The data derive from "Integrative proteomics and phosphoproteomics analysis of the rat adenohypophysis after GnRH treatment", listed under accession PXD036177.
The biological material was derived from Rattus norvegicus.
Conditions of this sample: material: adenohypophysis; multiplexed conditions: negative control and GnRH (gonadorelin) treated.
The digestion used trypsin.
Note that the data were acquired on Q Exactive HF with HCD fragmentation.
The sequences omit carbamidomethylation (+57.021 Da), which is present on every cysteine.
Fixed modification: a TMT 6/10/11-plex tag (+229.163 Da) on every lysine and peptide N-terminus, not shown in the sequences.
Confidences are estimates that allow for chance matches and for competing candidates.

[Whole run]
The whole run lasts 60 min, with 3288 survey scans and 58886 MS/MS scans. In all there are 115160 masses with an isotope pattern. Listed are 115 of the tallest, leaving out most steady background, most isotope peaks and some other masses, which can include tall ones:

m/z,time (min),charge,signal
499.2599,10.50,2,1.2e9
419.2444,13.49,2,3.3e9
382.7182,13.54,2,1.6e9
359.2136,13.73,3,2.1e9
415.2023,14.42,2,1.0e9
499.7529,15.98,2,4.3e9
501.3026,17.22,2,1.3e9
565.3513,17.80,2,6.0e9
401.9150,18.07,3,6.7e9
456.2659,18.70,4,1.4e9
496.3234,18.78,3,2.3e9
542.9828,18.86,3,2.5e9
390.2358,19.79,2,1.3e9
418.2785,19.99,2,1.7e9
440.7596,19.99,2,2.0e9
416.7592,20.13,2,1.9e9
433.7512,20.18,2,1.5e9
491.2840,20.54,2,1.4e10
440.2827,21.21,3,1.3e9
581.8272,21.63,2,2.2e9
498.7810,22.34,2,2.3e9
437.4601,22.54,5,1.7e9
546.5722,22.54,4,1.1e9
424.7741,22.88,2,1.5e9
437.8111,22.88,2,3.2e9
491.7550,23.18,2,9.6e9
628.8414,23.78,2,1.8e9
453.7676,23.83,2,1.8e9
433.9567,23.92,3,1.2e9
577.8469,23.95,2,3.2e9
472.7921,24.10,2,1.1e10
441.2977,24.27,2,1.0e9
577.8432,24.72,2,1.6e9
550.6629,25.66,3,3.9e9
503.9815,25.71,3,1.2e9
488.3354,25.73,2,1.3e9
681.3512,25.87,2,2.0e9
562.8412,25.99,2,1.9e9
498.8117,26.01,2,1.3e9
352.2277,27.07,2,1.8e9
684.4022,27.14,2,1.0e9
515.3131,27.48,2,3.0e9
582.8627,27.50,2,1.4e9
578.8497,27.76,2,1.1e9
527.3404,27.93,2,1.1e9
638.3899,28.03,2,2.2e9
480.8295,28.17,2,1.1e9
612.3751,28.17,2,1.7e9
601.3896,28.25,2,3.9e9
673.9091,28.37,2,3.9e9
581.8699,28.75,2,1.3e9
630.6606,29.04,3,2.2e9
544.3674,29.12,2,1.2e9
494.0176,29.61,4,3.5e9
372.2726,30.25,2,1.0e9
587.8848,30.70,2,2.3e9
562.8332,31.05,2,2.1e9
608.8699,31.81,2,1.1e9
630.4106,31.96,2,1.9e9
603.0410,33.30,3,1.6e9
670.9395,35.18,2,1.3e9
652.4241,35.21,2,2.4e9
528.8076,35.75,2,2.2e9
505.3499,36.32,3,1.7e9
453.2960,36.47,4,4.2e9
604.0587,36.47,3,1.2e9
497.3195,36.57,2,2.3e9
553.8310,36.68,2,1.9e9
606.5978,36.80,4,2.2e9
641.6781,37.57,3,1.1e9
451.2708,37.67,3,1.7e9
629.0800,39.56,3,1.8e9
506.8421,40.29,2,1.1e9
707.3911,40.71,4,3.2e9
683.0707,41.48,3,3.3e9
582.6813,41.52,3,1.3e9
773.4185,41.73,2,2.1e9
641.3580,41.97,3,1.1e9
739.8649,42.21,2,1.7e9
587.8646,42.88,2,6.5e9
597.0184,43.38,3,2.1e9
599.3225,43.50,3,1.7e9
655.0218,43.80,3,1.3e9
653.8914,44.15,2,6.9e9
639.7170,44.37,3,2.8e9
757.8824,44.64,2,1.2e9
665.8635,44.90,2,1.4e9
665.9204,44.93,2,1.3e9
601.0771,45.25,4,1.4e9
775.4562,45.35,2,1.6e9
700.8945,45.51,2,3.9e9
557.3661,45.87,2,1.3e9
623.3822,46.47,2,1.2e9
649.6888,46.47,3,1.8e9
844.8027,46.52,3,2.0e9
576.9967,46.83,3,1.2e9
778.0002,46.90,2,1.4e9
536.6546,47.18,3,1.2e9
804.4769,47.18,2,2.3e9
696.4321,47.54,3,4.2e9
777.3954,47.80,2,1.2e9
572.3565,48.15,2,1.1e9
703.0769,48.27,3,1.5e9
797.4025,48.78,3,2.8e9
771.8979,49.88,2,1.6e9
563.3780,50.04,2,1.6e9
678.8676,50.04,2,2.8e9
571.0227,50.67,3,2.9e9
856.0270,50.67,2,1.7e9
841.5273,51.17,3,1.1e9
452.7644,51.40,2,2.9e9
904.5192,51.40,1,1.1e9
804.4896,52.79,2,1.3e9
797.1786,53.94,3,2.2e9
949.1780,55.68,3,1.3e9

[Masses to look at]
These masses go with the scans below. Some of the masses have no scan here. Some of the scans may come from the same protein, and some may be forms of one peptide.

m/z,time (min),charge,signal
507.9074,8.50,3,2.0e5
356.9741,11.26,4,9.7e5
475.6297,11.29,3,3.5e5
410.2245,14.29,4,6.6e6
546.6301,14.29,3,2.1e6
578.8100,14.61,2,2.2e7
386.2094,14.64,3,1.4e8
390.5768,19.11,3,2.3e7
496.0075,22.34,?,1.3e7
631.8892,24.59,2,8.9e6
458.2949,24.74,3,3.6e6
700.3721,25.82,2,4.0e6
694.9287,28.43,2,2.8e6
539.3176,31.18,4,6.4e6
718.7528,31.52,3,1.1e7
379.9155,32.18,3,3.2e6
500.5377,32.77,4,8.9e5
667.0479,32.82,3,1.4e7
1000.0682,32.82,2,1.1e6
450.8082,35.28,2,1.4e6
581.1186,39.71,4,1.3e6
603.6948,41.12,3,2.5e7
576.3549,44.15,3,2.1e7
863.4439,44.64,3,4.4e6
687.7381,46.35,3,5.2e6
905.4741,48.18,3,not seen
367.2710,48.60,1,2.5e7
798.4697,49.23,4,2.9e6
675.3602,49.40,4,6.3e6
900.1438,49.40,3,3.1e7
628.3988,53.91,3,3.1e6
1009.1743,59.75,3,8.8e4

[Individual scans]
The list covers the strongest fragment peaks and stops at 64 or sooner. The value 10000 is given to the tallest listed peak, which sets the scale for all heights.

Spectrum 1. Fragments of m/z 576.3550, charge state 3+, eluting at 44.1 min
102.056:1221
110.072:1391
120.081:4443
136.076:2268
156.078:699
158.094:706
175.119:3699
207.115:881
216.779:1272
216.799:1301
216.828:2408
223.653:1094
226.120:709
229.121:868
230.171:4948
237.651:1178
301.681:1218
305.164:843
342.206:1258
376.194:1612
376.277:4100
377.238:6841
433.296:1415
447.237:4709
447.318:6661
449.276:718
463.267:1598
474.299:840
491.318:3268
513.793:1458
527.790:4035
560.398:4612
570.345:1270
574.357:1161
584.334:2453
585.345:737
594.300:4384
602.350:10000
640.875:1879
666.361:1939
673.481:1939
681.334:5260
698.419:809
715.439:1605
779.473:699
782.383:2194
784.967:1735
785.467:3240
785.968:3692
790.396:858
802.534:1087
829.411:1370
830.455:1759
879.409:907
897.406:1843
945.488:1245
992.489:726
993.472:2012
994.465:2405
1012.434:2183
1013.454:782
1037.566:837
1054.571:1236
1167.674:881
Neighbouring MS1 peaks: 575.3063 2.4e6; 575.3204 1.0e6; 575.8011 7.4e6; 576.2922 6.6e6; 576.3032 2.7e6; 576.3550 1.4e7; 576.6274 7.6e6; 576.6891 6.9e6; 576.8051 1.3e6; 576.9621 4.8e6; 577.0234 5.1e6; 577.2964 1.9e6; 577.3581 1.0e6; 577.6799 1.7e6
Shortlist:
  ARPELEELLAK (prob. 0.99)
From: Mitochondrial ribosomal protein L48 (Mrpl48, A0ABK0LPD6)
Fragment assignments:
ion	m/z
imm(E)	102.056
cleaved tag	230.171
b4^2	342.206
y1	376.277
y2	447.318
b6^2	463.267
b7^2	527.790
y3	560.398
prec-H2O^3	570.345
b8^2	584.334
b9^2	640.875
y4	673.481
b5-NH3	779.473
y5	802.534
b7	1054.571
b8	1167.674
Likely co-fragmented peptide: FPQLDDTSFANSR [z=3] - y1 175.119, y3 376.194, y5 594.300, b3 602.350, y6 681.334, b4 715.439, y7 782.383, y8 897.406, b6 945.488, y9 1012.434

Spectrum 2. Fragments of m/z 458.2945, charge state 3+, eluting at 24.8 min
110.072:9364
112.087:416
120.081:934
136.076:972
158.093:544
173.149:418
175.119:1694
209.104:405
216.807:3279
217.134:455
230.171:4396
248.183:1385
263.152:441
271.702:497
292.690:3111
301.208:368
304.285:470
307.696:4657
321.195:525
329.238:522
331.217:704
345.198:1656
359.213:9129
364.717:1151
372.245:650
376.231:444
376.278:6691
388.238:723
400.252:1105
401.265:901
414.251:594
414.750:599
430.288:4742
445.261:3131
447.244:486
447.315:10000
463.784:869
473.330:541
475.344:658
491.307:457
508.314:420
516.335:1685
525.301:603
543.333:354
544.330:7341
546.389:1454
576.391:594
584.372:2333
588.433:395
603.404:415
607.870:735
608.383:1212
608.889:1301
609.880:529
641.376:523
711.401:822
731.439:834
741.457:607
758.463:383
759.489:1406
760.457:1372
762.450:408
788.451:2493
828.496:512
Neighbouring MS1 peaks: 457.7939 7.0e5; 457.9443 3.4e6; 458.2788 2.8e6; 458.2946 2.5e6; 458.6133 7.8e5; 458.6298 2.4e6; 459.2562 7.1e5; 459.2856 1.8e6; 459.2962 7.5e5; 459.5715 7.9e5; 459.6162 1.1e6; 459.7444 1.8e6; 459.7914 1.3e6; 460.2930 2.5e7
Shortlist:
  RLDNVVAK (prob. 0.98)
From: Neuroendocrine protein 7B2 (Scg5, P27682)
Fragment assignments:
ion	m/z
imm(R-NH3)	112.087
cleaved tag	230.171
b3^2	307.696
b4^2	364.717
y1	376.278
b5^2	414.251
b5^2 iso1	414.750
y2-NH3	430.288
y2	447.315
b6^2	463.784
y3	546.389
b4-NH3	711.401
y5	759.489

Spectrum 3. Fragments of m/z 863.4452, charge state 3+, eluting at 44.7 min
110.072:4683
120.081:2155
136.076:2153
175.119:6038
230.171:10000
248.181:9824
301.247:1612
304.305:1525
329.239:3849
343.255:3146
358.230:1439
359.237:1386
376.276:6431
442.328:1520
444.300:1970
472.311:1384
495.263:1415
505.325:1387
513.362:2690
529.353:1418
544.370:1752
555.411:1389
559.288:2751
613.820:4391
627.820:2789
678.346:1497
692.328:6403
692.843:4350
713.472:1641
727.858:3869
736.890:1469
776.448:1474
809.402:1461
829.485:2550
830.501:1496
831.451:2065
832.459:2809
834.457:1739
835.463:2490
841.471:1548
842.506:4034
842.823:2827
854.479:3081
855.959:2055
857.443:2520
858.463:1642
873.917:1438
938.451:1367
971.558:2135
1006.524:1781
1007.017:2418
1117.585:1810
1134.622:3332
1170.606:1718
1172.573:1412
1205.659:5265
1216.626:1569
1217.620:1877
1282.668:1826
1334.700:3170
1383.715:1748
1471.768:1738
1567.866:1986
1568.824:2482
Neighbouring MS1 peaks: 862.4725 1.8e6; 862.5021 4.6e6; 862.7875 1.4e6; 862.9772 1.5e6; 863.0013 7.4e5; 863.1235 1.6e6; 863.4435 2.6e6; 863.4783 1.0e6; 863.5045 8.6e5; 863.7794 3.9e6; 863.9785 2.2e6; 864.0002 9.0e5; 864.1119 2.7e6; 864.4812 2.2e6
Shortlist:
  VVTYHCQHEAYEEALAVLAR (prob. 0.99)
From: Vacuolar protein sorting-associated protein 18 homolog (Vps18, F7F0E9)
Fragment assignments:
ion	m/z
imm(H)	110.072
imm(Y)	136.076
y1	175.119
cleaved tag	230.171
a1	301.247
b1	329.239
y3	359.237
b6^2	495.263
b3	529.353
b7^2	559.288
b8^2	627.820
b9^2	692.328
y7	713.472
b10^2	727.858
b11^2	809.402
b5	829.485
y8	842.506
prec-H2O^3	857.443
b12^2	873.917
b13^2	938.451
y9	971.558
b7	1117.585
y10	1134.622
y11	1205.659
y12	1334.700
y13	1471.768

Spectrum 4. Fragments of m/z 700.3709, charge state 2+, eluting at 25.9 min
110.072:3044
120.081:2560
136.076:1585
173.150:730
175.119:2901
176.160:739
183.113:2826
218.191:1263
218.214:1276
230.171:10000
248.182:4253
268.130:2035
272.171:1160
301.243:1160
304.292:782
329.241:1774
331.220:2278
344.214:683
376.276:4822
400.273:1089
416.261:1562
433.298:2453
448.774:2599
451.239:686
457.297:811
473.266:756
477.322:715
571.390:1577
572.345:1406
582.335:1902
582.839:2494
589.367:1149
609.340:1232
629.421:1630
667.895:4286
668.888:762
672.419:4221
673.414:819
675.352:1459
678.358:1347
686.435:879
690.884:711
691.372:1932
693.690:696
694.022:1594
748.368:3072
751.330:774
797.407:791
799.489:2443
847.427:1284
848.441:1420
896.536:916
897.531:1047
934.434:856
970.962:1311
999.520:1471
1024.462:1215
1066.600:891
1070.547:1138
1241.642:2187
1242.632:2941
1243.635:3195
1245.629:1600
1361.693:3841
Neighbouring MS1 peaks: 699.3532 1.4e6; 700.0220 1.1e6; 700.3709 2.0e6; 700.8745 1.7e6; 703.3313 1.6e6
Shortlist:
  TICSSMDK (prob. 0.90)
From: histidine--tRNA ligase (Hars2, F1M9C9)
Fragment assignments:
ion	m/z
cleaved tag	230.171
b1	331.220
y1	376.276
b4	691.372
b7	1024.462

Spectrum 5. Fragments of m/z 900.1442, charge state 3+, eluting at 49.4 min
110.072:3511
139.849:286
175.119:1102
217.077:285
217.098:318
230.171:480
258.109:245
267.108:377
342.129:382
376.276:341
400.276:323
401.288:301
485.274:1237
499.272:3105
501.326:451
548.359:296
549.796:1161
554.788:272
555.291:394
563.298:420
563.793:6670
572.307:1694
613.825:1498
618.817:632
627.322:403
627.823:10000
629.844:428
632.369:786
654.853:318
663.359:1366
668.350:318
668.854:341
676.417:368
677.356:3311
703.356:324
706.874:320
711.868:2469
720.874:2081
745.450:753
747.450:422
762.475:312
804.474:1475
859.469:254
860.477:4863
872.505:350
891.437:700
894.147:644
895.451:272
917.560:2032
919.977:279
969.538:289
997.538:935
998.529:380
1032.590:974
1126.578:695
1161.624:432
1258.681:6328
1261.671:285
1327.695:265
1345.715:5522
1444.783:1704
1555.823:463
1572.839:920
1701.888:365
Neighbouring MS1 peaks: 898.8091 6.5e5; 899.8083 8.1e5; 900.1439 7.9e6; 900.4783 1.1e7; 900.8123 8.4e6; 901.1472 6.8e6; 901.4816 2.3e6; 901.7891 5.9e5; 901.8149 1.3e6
Shortlist:
  GLTMLDHEQVSPEDLGAQFLIR (prob. 0.99)
From: SUMO-activating enzyme subunit 1 (Sae1, Q6AXQ0)
Fragment assignments:
ion	m/z
imm(H)	110.072
y1	175.119
cleaved tag	230.171
int. EQ	258.109
int. HE	267.108
int. PED	342.129
b2	400.276
y3	401.288
b7^2	499.272
b3	501.326
y4	548.359
b8-H2O^2	554.788
b8^2	563.793
b9-H2O^2	618.817
b9^2	627.823
y11^2	629.844
b4	632.369
b10-H2O^2	668.350
b10-H2O^2 iso1	668.854
y5	676.417
b10^2	677.356
b11-H2O^2	711.868
b11^2	720.874
b5	745.450
y6	747.450
y7	804.474
b6	860.477
b14^2	891.437
prec-H2O^3	894.147
y8	917.560
y16^2	919.977
a7	969.538
b7	997.538
y9	1032.590
b8	1126.578
y10	1161.624
y11	1258.681
y12-H2O	1327.695
y12	1345.715
y13	1444.783
y14-NH3	1555.823
y14	1572.839
y15	1701.888

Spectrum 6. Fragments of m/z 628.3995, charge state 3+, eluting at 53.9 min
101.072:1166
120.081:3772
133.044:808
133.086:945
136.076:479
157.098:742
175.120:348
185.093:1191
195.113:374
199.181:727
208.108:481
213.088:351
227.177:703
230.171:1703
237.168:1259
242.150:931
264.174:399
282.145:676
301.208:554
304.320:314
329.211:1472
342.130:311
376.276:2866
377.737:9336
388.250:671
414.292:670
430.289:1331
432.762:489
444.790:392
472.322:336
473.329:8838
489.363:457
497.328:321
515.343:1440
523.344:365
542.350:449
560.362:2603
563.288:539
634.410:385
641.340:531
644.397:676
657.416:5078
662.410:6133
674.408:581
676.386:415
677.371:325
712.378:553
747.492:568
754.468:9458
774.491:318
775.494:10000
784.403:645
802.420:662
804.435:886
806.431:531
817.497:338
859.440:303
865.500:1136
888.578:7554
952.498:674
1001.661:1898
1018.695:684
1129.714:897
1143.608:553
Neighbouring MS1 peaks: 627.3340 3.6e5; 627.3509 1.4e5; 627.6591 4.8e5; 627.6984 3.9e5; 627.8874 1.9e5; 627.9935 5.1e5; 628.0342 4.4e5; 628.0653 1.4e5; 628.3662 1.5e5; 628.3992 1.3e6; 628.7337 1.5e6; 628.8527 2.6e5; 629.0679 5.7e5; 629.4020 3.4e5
Shortlist:
  ALTFLLLQPPSPK (prob. 0.99)
From: WD repeat-containing protein 7 (Wdr7, Q9ERH3)
Fragment assignments:
ion	m/z
imm(Q)	101.072
imm(F)	120.081
int. PS-CO	157.098
int. PS	185.093
int. PP	195.113
int. LL-CO	199.181
int. LL	227.177
cleaved tag	230.171
y2^2	237.168
int. LQ	242.150
int. PPS	282.145
b1	301.208
y4^2	329.211
y1	376.276
y5^2	377.737
b2	414.292
y6-H2O^2	432.762
y2	473.329
b3-H2O	497.328
b3	515.343
y3-H2O	542.350
y3	560.362
a4	634.410
b4-H2O	644.397
y4	657.416
b4	662.410
y5	754.468
b5	775.494
y6-NH3	865.500
b6	888.578
b7	1001.661
b8	1129.714

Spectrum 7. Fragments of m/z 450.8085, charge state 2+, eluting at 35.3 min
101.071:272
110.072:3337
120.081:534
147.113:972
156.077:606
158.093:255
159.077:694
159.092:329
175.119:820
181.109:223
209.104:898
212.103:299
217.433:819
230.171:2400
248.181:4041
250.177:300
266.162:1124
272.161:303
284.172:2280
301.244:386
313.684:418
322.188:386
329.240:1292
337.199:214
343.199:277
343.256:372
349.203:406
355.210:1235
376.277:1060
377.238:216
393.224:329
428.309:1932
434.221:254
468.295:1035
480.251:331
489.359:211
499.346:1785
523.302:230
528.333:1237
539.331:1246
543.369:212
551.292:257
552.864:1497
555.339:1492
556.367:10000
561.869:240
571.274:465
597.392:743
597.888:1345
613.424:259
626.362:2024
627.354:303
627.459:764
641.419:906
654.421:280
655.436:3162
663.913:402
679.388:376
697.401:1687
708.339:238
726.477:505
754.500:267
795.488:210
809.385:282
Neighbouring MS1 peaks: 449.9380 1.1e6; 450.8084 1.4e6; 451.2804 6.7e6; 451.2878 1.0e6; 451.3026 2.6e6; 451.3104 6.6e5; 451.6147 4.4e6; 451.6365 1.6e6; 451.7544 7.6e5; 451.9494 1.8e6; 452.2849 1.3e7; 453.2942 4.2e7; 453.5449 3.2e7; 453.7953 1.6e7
Shortlist: unidentified

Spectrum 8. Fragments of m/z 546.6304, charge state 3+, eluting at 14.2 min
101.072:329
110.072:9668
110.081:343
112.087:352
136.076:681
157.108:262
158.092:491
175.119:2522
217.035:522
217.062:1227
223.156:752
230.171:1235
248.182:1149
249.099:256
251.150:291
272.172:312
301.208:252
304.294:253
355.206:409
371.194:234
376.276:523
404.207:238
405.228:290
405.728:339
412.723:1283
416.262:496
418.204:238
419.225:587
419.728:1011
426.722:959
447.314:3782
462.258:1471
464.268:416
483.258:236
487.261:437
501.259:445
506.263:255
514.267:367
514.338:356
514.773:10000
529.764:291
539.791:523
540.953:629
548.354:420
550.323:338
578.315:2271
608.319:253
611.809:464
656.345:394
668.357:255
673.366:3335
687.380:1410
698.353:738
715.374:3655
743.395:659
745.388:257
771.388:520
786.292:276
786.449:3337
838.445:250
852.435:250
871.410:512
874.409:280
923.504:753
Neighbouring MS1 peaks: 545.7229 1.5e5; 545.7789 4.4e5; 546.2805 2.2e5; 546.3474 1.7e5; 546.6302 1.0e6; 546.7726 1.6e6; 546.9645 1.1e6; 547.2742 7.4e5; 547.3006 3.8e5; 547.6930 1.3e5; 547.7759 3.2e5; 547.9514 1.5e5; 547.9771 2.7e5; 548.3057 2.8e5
Shortlist:
  AYNHHIQELQR (prob. 0.99)
From: Vacuolar protein sorting-associated protein 18 homolog (Vps18, F7F0E9)
Fragment assignments:
ion	m/z
imm(Q)	101.072
imm(H)	110.072
imm(R-NH3)	112.087
imm(Y)	136.076
y1-H2O	157.108
y1-NH3	158.092
y1	175.119
int. HI-CO	223.156
cleaved tag	230.171
int. HI	251.150
b1	301.208
int. IQE	371.194
y3	416.262
b5-NH3^2	418.204
b5^2	426.722
y7^2	462.258
b2	464.268
b6^2	483.258
prec-NH3^3	540.953
a3	550.323
b3	578.315
b8^2	611.809
y5-NH3	656.345
b9^2	668.357
y5	673.366
a4	687.380
b4-NH3	698.353
b4	715.374
y6	786.449
b5	852.435
y7	923.504

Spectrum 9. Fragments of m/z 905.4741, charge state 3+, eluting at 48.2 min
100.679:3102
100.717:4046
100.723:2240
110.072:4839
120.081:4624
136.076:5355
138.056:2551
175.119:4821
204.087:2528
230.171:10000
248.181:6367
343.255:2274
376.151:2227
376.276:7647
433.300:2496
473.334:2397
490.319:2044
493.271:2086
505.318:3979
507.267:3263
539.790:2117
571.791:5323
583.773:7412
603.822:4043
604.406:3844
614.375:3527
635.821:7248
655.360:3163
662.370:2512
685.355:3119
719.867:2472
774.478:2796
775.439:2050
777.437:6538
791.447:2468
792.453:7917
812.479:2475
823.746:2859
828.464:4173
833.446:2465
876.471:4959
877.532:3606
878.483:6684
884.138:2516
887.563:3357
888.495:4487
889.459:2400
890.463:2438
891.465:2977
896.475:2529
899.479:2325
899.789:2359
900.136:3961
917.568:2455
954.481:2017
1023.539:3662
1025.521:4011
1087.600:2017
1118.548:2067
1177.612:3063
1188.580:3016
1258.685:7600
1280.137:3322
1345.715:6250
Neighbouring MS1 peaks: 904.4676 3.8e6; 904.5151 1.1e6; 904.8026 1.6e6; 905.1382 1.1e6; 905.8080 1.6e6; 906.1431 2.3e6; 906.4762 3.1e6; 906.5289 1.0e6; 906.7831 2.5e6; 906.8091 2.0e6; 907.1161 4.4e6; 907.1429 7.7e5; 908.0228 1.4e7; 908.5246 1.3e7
Against scan 5, this peptide measures about 15.99 Da heavier. Shared peaks include scan 5's y1, y8, y11 and y12. Moved by the same mass, divided by the ion's charge: scan 5's b6 to 876.471, b7^2 to 507.267, b8^2 to 571.791, b9^2 to 635.821, b10^2 to 685.355.
Shortlist:
  GLTM[Oxidation]LDHEQVSPEDLGAQFLIR (prob. 0.85)
From: SUMO-activating enzyme subunit 1 (Sae1, Q6AXQ0)
Fragment assignments:
ion	m/z
imm(H)	110.072
imm(F)	120.081
y1	175.119
cleaved tag	230.171
int. M[Oxidation]LD	376.151
a3	473.334
b7^2	507.267
b8^2	571.791
b9^2	635.821
b10^2	685.355
b11-H2O^2	719.867
b6-CH4SO	812.479
b6	876.471
prec-CH4SO^3	884.138
prec-H2O^3	899.479
y8	917.568
y18-NH3^2	1025.521
y11	1258.685
y12	1345.715

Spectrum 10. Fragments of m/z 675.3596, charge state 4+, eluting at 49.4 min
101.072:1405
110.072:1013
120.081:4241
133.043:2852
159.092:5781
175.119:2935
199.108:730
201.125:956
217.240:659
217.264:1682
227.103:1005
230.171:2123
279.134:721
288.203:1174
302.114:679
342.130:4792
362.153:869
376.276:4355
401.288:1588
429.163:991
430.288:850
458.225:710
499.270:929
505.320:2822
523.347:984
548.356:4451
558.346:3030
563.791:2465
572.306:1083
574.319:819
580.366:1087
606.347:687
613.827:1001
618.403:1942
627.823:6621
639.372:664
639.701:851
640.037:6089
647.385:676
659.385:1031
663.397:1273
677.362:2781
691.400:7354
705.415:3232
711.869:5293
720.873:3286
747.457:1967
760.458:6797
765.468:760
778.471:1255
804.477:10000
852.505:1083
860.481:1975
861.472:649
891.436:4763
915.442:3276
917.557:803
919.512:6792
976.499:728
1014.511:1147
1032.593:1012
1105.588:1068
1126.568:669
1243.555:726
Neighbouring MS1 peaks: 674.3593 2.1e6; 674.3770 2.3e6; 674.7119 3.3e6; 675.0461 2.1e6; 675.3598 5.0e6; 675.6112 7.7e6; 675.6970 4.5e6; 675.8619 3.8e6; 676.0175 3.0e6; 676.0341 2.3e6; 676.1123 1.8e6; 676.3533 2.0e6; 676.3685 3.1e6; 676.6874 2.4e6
Same neutral mass as scan 5, in a different charge state and at about the same time. The peaks in common include that scan's b14^2, y1, y3, y4, y6, y7, y8 and y9.
Shortlist:
  GLTMLDHEQVSPEDLGAQFLIR (prob. 0.99)
From: SUMO-activating enzyme subunit 1 (Sae1, Q6AXQ0)
Fragment assignments:
ion	m/z
imm(Q)	101.072
imm(H)	110.072
imm(F)	120.081
y1	175.119
int. PE-CO	199.108
int. PE	227.103
cleaved tag	230.171
y2	288.203
int. PED	342.130
y3	401.288
int. SPED	429.163
b7^2	499.270
y4	548.356
b8^2	563.791
y10-H2O^2	572.306
b9^2	627.823
y5-NH3	659.385
b10^2	677.362
b11-H2O^2	711.869
b11^2	720.873
y6	747.457
y7	804.477
b6	860.481
b14^2	891.436
y8	917.557
b16^2	976.499
y9	1032.593
b8	1126.568
Likely co-fragmented peptide: TWGPEDVCSFLEK [z=3] - y1 376.276, y2 505.320, b3 574.319, y3 618.403, y4 765.468, y5 852.505, b6 915.442, b7 1014.511

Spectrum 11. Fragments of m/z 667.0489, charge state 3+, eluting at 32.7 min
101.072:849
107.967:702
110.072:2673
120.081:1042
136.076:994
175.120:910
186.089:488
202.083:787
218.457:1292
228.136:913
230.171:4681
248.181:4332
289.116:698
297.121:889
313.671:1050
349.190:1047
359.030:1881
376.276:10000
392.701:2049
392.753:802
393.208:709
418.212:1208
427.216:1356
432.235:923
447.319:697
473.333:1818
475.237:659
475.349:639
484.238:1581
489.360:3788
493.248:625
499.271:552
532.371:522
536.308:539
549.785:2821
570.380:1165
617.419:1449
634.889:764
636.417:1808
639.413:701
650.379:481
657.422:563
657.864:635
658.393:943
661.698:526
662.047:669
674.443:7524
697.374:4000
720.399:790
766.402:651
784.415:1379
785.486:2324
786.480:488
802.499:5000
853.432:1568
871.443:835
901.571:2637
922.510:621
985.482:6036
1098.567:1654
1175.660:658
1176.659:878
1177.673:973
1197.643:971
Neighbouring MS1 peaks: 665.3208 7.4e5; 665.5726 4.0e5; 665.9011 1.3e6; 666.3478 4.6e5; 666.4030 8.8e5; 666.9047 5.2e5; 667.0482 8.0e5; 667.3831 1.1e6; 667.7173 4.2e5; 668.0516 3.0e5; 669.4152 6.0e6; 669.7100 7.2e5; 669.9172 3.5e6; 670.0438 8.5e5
Shortlist:
  DSPPASSNIVQGQIK (prob. 0.99)
From: WD repeat-containing protein 7 (Wdr7, Q9ERH3)
Fragment assignments:
ion	m/z
imm(Q)	101.072
int. QG	186.089
int. SN	202.083
int. NI	228.136
cleaved tag	230.171
int. SSN	289.116
y1	376.276
b2	432.235
y2	489.360
y3	617.419
y4-NH3	657.422
y4	674.443
b5	697.374
b6-H2O	766.402
b6	784.415
y5-NH3	785.486
y5	802.499
b7-H2O	853.432
b7	871.443
y6	901.571
b8	985.482
b9	1098.567
b10	1197.643

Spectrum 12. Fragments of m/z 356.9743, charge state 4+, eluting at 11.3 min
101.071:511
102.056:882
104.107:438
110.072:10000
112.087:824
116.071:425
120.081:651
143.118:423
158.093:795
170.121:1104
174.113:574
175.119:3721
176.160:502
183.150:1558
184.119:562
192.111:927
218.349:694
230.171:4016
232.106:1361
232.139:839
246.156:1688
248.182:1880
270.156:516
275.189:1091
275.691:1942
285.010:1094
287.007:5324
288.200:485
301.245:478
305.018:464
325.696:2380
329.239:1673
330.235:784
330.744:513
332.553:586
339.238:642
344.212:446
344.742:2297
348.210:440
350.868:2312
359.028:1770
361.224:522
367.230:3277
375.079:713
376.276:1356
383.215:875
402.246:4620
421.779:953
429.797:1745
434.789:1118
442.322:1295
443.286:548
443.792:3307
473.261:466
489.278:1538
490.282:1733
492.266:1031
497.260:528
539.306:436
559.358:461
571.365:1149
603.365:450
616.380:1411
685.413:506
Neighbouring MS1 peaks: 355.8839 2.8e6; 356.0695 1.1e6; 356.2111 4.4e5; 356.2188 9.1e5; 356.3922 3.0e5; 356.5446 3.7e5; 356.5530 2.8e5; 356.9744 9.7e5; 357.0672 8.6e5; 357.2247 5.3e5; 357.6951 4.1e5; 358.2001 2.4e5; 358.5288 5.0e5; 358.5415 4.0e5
Shortlist:
  TKPTHGIGR (prob. 0.95)
From: Mitochondrial ribosomal protein L48 (Mrpl48, A0ABK0LPD6)
Fragment assignments:
ion	m/z
imm(H)	110.072
imm(R-NH3)	112.087
y1-NH3	158.093
y1	175.119
cleaved tag	230.171
y2	232.139
y5^2	270.156
b2^2	344.742
y4	402.246
b4-H2O^2	434.789
b4^2	443.792
y5	539.306

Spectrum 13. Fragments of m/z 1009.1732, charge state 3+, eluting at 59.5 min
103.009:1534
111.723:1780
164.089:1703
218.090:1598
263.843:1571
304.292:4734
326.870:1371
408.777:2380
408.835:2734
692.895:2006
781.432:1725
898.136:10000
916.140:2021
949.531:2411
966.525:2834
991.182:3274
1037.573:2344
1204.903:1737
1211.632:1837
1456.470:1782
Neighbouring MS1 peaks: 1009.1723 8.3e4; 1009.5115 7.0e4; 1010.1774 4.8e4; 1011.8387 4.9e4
Shortlist: unidentified

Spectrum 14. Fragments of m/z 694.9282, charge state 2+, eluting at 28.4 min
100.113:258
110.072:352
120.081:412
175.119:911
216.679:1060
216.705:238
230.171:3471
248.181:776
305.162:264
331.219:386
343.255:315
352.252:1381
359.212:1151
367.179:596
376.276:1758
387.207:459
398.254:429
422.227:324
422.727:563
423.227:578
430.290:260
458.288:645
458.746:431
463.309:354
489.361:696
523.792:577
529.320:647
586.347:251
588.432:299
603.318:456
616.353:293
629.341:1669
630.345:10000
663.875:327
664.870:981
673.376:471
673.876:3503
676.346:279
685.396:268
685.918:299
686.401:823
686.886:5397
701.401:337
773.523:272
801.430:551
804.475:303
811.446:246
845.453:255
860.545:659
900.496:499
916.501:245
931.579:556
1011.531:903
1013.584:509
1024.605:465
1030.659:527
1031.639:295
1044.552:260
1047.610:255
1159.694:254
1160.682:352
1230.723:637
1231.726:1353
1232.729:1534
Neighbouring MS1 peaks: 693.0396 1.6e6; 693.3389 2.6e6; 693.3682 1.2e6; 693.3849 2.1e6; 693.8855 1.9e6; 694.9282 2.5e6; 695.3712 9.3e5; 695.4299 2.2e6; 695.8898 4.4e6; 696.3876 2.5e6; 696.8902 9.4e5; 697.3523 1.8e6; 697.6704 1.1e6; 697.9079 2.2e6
Shortlist:
  EVASGQVLK (prob. 0.99)
From: RCG46046 (Astn1, A6ID38)
Fragment assignments:
ion	m/z
cleaved tag	230.171
a1	331.219
b1	359.212
y1	376.276
a2	430.290
b2	458.288
y2	489.361
b3	529.320
y3	588.432
b4	616.353
b5	673.376
prec-H2O^2	685.918
y5	773.523
b6	801.430
y6	860.545
b7	900.496
y7	931.579
b8	1013.584
y8	1030.659

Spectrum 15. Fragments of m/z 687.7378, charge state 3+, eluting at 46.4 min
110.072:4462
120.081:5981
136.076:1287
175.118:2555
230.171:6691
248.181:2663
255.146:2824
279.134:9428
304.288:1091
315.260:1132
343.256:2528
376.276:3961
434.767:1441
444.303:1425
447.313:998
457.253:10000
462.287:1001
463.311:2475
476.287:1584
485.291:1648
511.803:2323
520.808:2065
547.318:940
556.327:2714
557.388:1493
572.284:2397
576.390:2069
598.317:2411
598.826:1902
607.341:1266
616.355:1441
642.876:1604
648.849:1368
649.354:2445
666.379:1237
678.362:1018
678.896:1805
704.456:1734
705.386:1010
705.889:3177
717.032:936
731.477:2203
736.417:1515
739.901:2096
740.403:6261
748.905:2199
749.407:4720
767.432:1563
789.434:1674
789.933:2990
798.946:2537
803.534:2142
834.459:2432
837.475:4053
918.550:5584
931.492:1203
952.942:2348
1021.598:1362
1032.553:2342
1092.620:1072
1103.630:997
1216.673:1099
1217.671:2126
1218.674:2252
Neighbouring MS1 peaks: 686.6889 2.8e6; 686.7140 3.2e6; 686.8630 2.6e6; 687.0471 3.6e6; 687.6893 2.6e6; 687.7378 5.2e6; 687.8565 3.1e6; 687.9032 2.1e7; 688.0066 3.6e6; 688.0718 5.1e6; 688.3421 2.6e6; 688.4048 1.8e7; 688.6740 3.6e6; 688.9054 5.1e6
Shortlist:
  ALLFGHTAAITCLSK (prob. 0.98)
From: WD repeat-containing protein 7 (Wdr7, Q9ERH3)
Fragment assignments:
ion	m/z
imm(H)	110.072
imm(F)	120.081
cleaved tag	230.171
y1	376.276
b6^2	434.767
y2	463.311
b7-H2O^2	476.287
b7^2	485.291
b8-H2O^2	511.803
b8^2	520.808
b9-H2O^2	547.318
b9^2	556.327
y3	576.390
b5	731.477
y4	736.417
b14-H2O^2	834.459
y5	837.475
y7	1021.598
y8	1092.620

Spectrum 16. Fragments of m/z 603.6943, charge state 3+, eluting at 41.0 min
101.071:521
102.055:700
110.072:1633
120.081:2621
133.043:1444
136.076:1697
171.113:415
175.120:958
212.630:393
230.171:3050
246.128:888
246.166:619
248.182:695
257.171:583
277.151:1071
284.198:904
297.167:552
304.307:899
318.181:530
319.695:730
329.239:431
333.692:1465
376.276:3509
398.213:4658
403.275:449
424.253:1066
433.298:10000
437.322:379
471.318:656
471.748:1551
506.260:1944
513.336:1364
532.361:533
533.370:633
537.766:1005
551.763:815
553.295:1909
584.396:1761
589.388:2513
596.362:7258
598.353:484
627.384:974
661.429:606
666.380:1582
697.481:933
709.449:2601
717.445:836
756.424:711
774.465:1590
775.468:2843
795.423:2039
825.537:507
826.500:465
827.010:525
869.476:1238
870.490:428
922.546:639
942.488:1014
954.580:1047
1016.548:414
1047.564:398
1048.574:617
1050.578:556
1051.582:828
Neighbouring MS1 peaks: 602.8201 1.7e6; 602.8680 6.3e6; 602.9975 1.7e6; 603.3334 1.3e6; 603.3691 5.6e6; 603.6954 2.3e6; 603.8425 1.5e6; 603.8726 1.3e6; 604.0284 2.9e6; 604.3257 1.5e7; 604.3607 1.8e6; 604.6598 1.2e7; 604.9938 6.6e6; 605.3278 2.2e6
Shortlist:
  QLLLQEVENHK (prob. 0.99)
From: Vesicle transport protein SEC20 (Bnip1, Q8VHI8)
Fragment assignments:
ion	m/z
imm(Q)	101.071
imm(E)	102.055
imm(H)	110.072
cleaved tag	230.171
y2^2	257.171
y1	376.276
b2	471.318
y2	513.336
b3	584.396
y3	627.384
b4	697.481
y4	756.424
b5	825.537
b6	954.580
Likely co-fragmented peptide: GHELEFCLYGK [z=3] - b2 424.253, y2 433.298, b3 553.295, y3 596.362, b4 666.380, y4 709.449, b5 795.423, y5 869.476, b6 942.488, y6 1016.548

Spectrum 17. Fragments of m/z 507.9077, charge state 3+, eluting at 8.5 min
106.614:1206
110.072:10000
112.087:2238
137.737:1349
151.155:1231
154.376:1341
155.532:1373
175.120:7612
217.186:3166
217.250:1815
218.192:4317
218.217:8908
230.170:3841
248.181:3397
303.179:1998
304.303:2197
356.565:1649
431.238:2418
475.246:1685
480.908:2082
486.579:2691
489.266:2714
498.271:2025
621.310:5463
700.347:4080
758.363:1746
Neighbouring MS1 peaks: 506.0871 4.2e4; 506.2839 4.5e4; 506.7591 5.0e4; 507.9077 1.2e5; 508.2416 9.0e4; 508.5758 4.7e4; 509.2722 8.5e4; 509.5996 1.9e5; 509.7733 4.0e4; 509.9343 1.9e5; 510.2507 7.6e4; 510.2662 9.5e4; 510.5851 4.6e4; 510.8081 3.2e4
Shortlist: not identified

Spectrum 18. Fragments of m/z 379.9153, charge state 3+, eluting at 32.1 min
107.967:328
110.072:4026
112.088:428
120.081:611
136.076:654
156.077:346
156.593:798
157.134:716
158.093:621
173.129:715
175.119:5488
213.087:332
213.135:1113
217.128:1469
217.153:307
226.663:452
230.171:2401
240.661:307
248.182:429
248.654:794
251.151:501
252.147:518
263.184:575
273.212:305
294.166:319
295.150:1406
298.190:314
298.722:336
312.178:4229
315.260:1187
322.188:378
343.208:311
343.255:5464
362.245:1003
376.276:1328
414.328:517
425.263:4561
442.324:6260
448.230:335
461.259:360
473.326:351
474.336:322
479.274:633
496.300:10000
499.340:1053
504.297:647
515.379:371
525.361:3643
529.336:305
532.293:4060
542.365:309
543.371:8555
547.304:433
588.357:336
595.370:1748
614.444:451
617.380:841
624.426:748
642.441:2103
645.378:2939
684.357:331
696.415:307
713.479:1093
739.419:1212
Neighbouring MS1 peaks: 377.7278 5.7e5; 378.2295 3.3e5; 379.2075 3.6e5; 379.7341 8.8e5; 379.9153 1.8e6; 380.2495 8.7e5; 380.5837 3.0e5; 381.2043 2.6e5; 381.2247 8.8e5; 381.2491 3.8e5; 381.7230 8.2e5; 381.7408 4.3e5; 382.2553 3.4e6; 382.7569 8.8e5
Shortlist:
  LVTVALHR (prob. 0.99)
From: eEF1A lysine and N-terminal methyltransferase (Mettl13, A0A8I5ZV13)
Fragment assignments:
ion	m/z
imm(H)	110.072
imm(R-NH3)	112.088
y2^2	156.593
y1-NH3	158.093
y1	175.119
y3^2	213.135
cleaved tag	230.171
y4^2	248.654
int. LH	251.151
y2-H2O	294.166
y2-NH3	295.150
y5^2	298.190
y2	312.178
a1	315.260
int. ALH	322.188
b1	343.255
a2	414.328
y3	425.263
b2	442.324
y4-NH3	479.274
y4	496.300
a3	515.379
b3-H2O	525.361
b3	543.371
y5	595.370
a4	614.444
b4-H2O	624.426
b4	642.441
y6	696.415
b5	713.479

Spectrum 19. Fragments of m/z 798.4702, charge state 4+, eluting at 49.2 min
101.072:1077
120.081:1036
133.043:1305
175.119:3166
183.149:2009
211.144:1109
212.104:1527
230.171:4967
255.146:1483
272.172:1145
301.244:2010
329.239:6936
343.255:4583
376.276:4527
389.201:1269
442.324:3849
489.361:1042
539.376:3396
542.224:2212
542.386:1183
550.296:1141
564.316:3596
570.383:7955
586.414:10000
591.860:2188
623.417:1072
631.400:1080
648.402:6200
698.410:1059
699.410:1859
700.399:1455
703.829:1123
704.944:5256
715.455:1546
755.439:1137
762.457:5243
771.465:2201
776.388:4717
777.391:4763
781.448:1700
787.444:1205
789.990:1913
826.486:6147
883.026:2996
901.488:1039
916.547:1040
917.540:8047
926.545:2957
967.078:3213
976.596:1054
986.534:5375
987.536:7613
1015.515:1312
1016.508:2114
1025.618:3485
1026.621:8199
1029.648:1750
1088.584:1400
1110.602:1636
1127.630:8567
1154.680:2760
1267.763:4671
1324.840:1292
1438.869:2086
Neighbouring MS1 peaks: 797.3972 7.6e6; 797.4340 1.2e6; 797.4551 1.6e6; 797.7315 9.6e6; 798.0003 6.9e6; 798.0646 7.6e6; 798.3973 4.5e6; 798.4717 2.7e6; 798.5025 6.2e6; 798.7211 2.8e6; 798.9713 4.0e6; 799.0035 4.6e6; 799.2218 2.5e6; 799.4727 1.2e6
Shortlist:
  LKPCPAGIIDQLSVIPNSNEPLK (prob. 0.99)
From: WD repeat-containing protein 7 (Wdr7, Q9ERH3)
Fragment assignments:
ion	m/z
imm(Q)	101.072
imm(C(cam))	133.043
cleaved tag	230.171
b1	343.255
y1	376.276
y2	489.361
int. PNSNE	542.224
y8^2	564.316
y3	586.414
b7^2	591.860
b8^2	648.402
b9^2	704.944
y4	715.455
b10^2	762.457
b11^2	826.486
b12^2	883.026
b13-H2O^2	917.540
b13^2	926.545
b14-H2O^2	967.078
y8-NH3	1110.602
y8	1127.630

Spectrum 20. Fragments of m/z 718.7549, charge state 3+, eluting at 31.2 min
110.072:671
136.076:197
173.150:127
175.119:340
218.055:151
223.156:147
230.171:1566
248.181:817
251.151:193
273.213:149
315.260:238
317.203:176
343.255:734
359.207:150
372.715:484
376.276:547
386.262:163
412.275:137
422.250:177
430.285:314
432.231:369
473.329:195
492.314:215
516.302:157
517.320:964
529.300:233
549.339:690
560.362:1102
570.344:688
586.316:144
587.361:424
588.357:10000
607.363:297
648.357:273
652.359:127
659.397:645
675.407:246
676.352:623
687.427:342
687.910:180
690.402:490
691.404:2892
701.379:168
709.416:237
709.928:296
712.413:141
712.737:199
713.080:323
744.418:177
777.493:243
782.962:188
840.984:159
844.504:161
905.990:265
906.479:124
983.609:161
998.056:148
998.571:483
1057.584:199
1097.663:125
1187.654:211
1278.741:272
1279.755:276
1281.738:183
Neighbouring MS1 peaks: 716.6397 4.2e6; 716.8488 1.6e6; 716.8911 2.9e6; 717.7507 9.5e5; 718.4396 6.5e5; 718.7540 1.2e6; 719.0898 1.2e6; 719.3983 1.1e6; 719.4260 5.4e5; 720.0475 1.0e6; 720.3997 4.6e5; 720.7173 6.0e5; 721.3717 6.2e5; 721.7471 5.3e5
Shortlist:
  YTLHVVDNPAVKPSR (prob. 0.90)
From: eEF1A lysine and N-terminal methyltransferase (Mettl13, A0A8I5ZV13)
Fragment assignments:
ion	m/z
imm(H)	110.072
imm(Y)	136.076
y1	175.119
cleaved tag	230.171
y3	359.207
b4^2	372.715
b5^2	422.250
y7^2	492.314
b7^2	529.300
y8^2	549.339
b8^2	586.316
b3	607.363
prec-H2O^3	712.737
prec-NH3^3	713.080
b4	744.418
y7	983.609
b7	1057.584
y8	1097.663

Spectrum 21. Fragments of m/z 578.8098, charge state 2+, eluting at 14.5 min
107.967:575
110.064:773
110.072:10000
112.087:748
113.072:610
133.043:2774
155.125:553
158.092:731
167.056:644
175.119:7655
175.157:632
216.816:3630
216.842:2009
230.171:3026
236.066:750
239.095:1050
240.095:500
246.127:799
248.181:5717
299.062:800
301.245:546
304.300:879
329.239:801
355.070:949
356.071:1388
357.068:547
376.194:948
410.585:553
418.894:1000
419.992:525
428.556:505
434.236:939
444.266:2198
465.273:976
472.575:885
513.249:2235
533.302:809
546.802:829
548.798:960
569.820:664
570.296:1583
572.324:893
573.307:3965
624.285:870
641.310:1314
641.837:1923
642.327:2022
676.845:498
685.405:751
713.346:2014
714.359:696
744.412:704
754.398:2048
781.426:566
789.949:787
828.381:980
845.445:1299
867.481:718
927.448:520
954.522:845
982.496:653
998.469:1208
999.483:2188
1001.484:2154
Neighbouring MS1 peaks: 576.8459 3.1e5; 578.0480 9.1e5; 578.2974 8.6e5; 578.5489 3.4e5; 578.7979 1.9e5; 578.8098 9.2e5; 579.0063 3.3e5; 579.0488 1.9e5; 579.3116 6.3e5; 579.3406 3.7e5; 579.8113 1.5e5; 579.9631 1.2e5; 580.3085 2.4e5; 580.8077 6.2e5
Shortlist:
  VDQICHR (prob. 0.98)
From: SUMO-activating enzyme subunit 1 (Sae1, Q6AXQ0)
Fragment assignments:
ion	m/z
imm(H)	110.072
imm(R-NH3)	112.087
imm(C(cam))	133.043
y1-NH3	158.092
y1	175.119
cleaved tag	230.171
a1	301.245
b1	329.239
b2	444.266
prec-NH3^2	570.296
b3	572.324
b4	685.405
y5	713.346
y6	828.381
b5	845.445
b6	982.496

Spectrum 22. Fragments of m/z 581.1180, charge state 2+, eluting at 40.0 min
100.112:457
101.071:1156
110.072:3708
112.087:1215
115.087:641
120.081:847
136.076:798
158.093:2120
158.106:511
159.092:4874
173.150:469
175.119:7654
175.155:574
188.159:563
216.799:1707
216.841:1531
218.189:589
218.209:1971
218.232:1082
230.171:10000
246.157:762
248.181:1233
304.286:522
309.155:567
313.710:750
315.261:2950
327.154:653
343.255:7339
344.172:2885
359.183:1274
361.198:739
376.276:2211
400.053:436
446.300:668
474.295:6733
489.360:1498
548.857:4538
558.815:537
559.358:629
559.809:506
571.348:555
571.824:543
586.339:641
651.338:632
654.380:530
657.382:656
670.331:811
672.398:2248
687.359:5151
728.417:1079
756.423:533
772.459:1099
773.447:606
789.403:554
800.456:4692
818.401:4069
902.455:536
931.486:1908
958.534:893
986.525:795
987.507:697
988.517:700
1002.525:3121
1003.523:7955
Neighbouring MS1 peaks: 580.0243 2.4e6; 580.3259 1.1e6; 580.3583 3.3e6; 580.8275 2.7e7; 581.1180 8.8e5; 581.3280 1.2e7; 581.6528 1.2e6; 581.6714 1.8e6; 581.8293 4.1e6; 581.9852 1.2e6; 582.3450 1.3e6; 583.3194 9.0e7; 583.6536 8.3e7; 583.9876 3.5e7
Shortlist: unidentified

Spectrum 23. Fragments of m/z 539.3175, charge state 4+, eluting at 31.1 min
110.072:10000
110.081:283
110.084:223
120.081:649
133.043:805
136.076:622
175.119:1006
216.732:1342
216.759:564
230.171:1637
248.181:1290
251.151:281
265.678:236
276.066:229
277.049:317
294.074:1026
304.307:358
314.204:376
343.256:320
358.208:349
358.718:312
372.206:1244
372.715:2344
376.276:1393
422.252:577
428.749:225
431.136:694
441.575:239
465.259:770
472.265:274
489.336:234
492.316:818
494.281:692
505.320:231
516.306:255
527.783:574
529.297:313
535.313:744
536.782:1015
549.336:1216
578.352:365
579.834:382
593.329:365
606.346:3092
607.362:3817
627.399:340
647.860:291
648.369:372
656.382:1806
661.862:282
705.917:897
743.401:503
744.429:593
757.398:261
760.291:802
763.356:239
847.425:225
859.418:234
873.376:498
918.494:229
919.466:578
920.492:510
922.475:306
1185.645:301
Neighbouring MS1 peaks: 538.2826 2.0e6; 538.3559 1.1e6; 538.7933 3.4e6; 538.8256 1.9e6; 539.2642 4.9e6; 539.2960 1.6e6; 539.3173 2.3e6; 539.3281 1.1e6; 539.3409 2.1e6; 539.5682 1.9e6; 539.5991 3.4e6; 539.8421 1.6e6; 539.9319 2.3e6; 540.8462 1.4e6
The same neutral mass as scan 20, at another charge and at about the same time. Shared peaks include that scan's b3, b4, b4^2, b5^2, b7^2, y1, y7^2 and y8^2.
Shortlist:
  YTLHVVDNPAVKPSR (prob. 0.99)
From: eEF1A lysine and N-terminal methyltransferase (Mettl13, A0A8I5ZV13)
Fragment assignments:
ion	m/z
imm(H)	110.072
imm(Y)	136.076
y1	175.119
cleaved tag	230.171
int. LH	251.151
b4^2	372.715
b5^2	422.252
y7^2	492.316
b2	494.281
b7^2	529.297
y8^2	549.336
b3	607.362
y10^2	656.382
y11^2	705.917
b4	744.429

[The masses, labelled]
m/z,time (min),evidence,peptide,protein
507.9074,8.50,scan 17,unlabelled,-
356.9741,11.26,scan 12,TKPTHGIGR,Mrpl48
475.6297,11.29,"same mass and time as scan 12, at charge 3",TKPTHGIGR,Mrpl48
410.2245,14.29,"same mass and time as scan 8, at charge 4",AYNHHIQELQR,Vps18
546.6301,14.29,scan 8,AYNHHIQELQR,Vps18
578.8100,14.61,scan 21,VDQICHR,Sae1
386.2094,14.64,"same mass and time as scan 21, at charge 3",VDQICHR,Sae1
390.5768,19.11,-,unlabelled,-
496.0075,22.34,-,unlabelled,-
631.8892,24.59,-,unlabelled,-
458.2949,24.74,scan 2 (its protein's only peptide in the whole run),RLDNVVAK,Scg5 (rests on one peptide)
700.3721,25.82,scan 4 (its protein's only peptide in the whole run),TICSSMDK,Hars2 (rests on one peptide)
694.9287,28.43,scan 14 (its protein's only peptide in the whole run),EVASGQVLK,Astn1 (rests on one peptide)
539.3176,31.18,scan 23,YTLHVVDNPAVKPSR,Mettl13
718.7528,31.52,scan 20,YTLHVVDNPAVKPSR,Mettl13
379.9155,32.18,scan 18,LVTVALHR,Mettl13
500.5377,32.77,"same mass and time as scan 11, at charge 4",DSPPASSNIVQGQIK,Wdr7
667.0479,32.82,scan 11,DSPPASSNIVQGQIK,Wdr7
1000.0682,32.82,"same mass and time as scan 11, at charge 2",DSPPASSNIVQGQIK,Wdr7
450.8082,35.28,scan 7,unlabelled,-
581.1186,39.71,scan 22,unlabelled,-
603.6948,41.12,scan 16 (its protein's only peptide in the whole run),QLLLQEVENHK,Bnip1 (rests on one peptide)
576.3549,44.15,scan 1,ARPELEELLAK,Mrpl48
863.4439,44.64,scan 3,VVTYHCQHEAYEEALAVLAR,Vps18
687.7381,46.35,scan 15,ALLFGHTAAITCLSK,Wdr7
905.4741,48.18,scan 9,GLTM[Oxidation]LDHEQVSPEDLGAQFLIR,Sae1
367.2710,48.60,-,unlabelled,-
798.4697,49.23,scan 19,LKPCPAGIIDQLSVIPNSNEPLK,Wdr7
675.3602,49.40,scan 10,GLTMLDHEQVSPEDLGAQFLIR,Sae1
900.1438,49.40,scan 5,GLTMLDHEQVSPEDLGAQFLIR,Sae1
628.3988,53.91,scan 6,ALTFLLLQPPSPK,Wdr7
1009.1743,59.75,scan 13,unlabelled,-

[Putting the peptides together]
- Scans 1 and 12: 2 peptides of Mitochondrial ribosomal protein L48 (Mrpl48, A0ABK0LPD6). These scans cover residues 202-210 and 352-362 of its 364 residues.
- Scans 3 and 8: 2 peptides of Vacuolar protein sorting-associated protein 18 homolog (Vps18, F7F0E9). These scans cover residues 569-588 and 811-821 of its 973 residues.
- Scans 5, 9, 10 and 21: 2 peptides of SUMO-activating enzyme subunit 1 (Sae1, Q6AXQ0). These scans cover residues 65-86 and 145-151 of its 349 residues.
- Scans 6, 11, 15 and 19: 4 peptides of WD repeat-containing protein 7 (Wdr7, Q9ERH3). These scans cover residues 58-72, 386-408, 934-948 and 1176-1188 of its 1488 residues.
- Scans 18, 20 and 23: 2 peptides of eEF1A lysine and N-terminal methyltransferase (Mettl13, A0A8I5ZV13). These scans cover residues 283-297 and 334-341 of its 705 residues.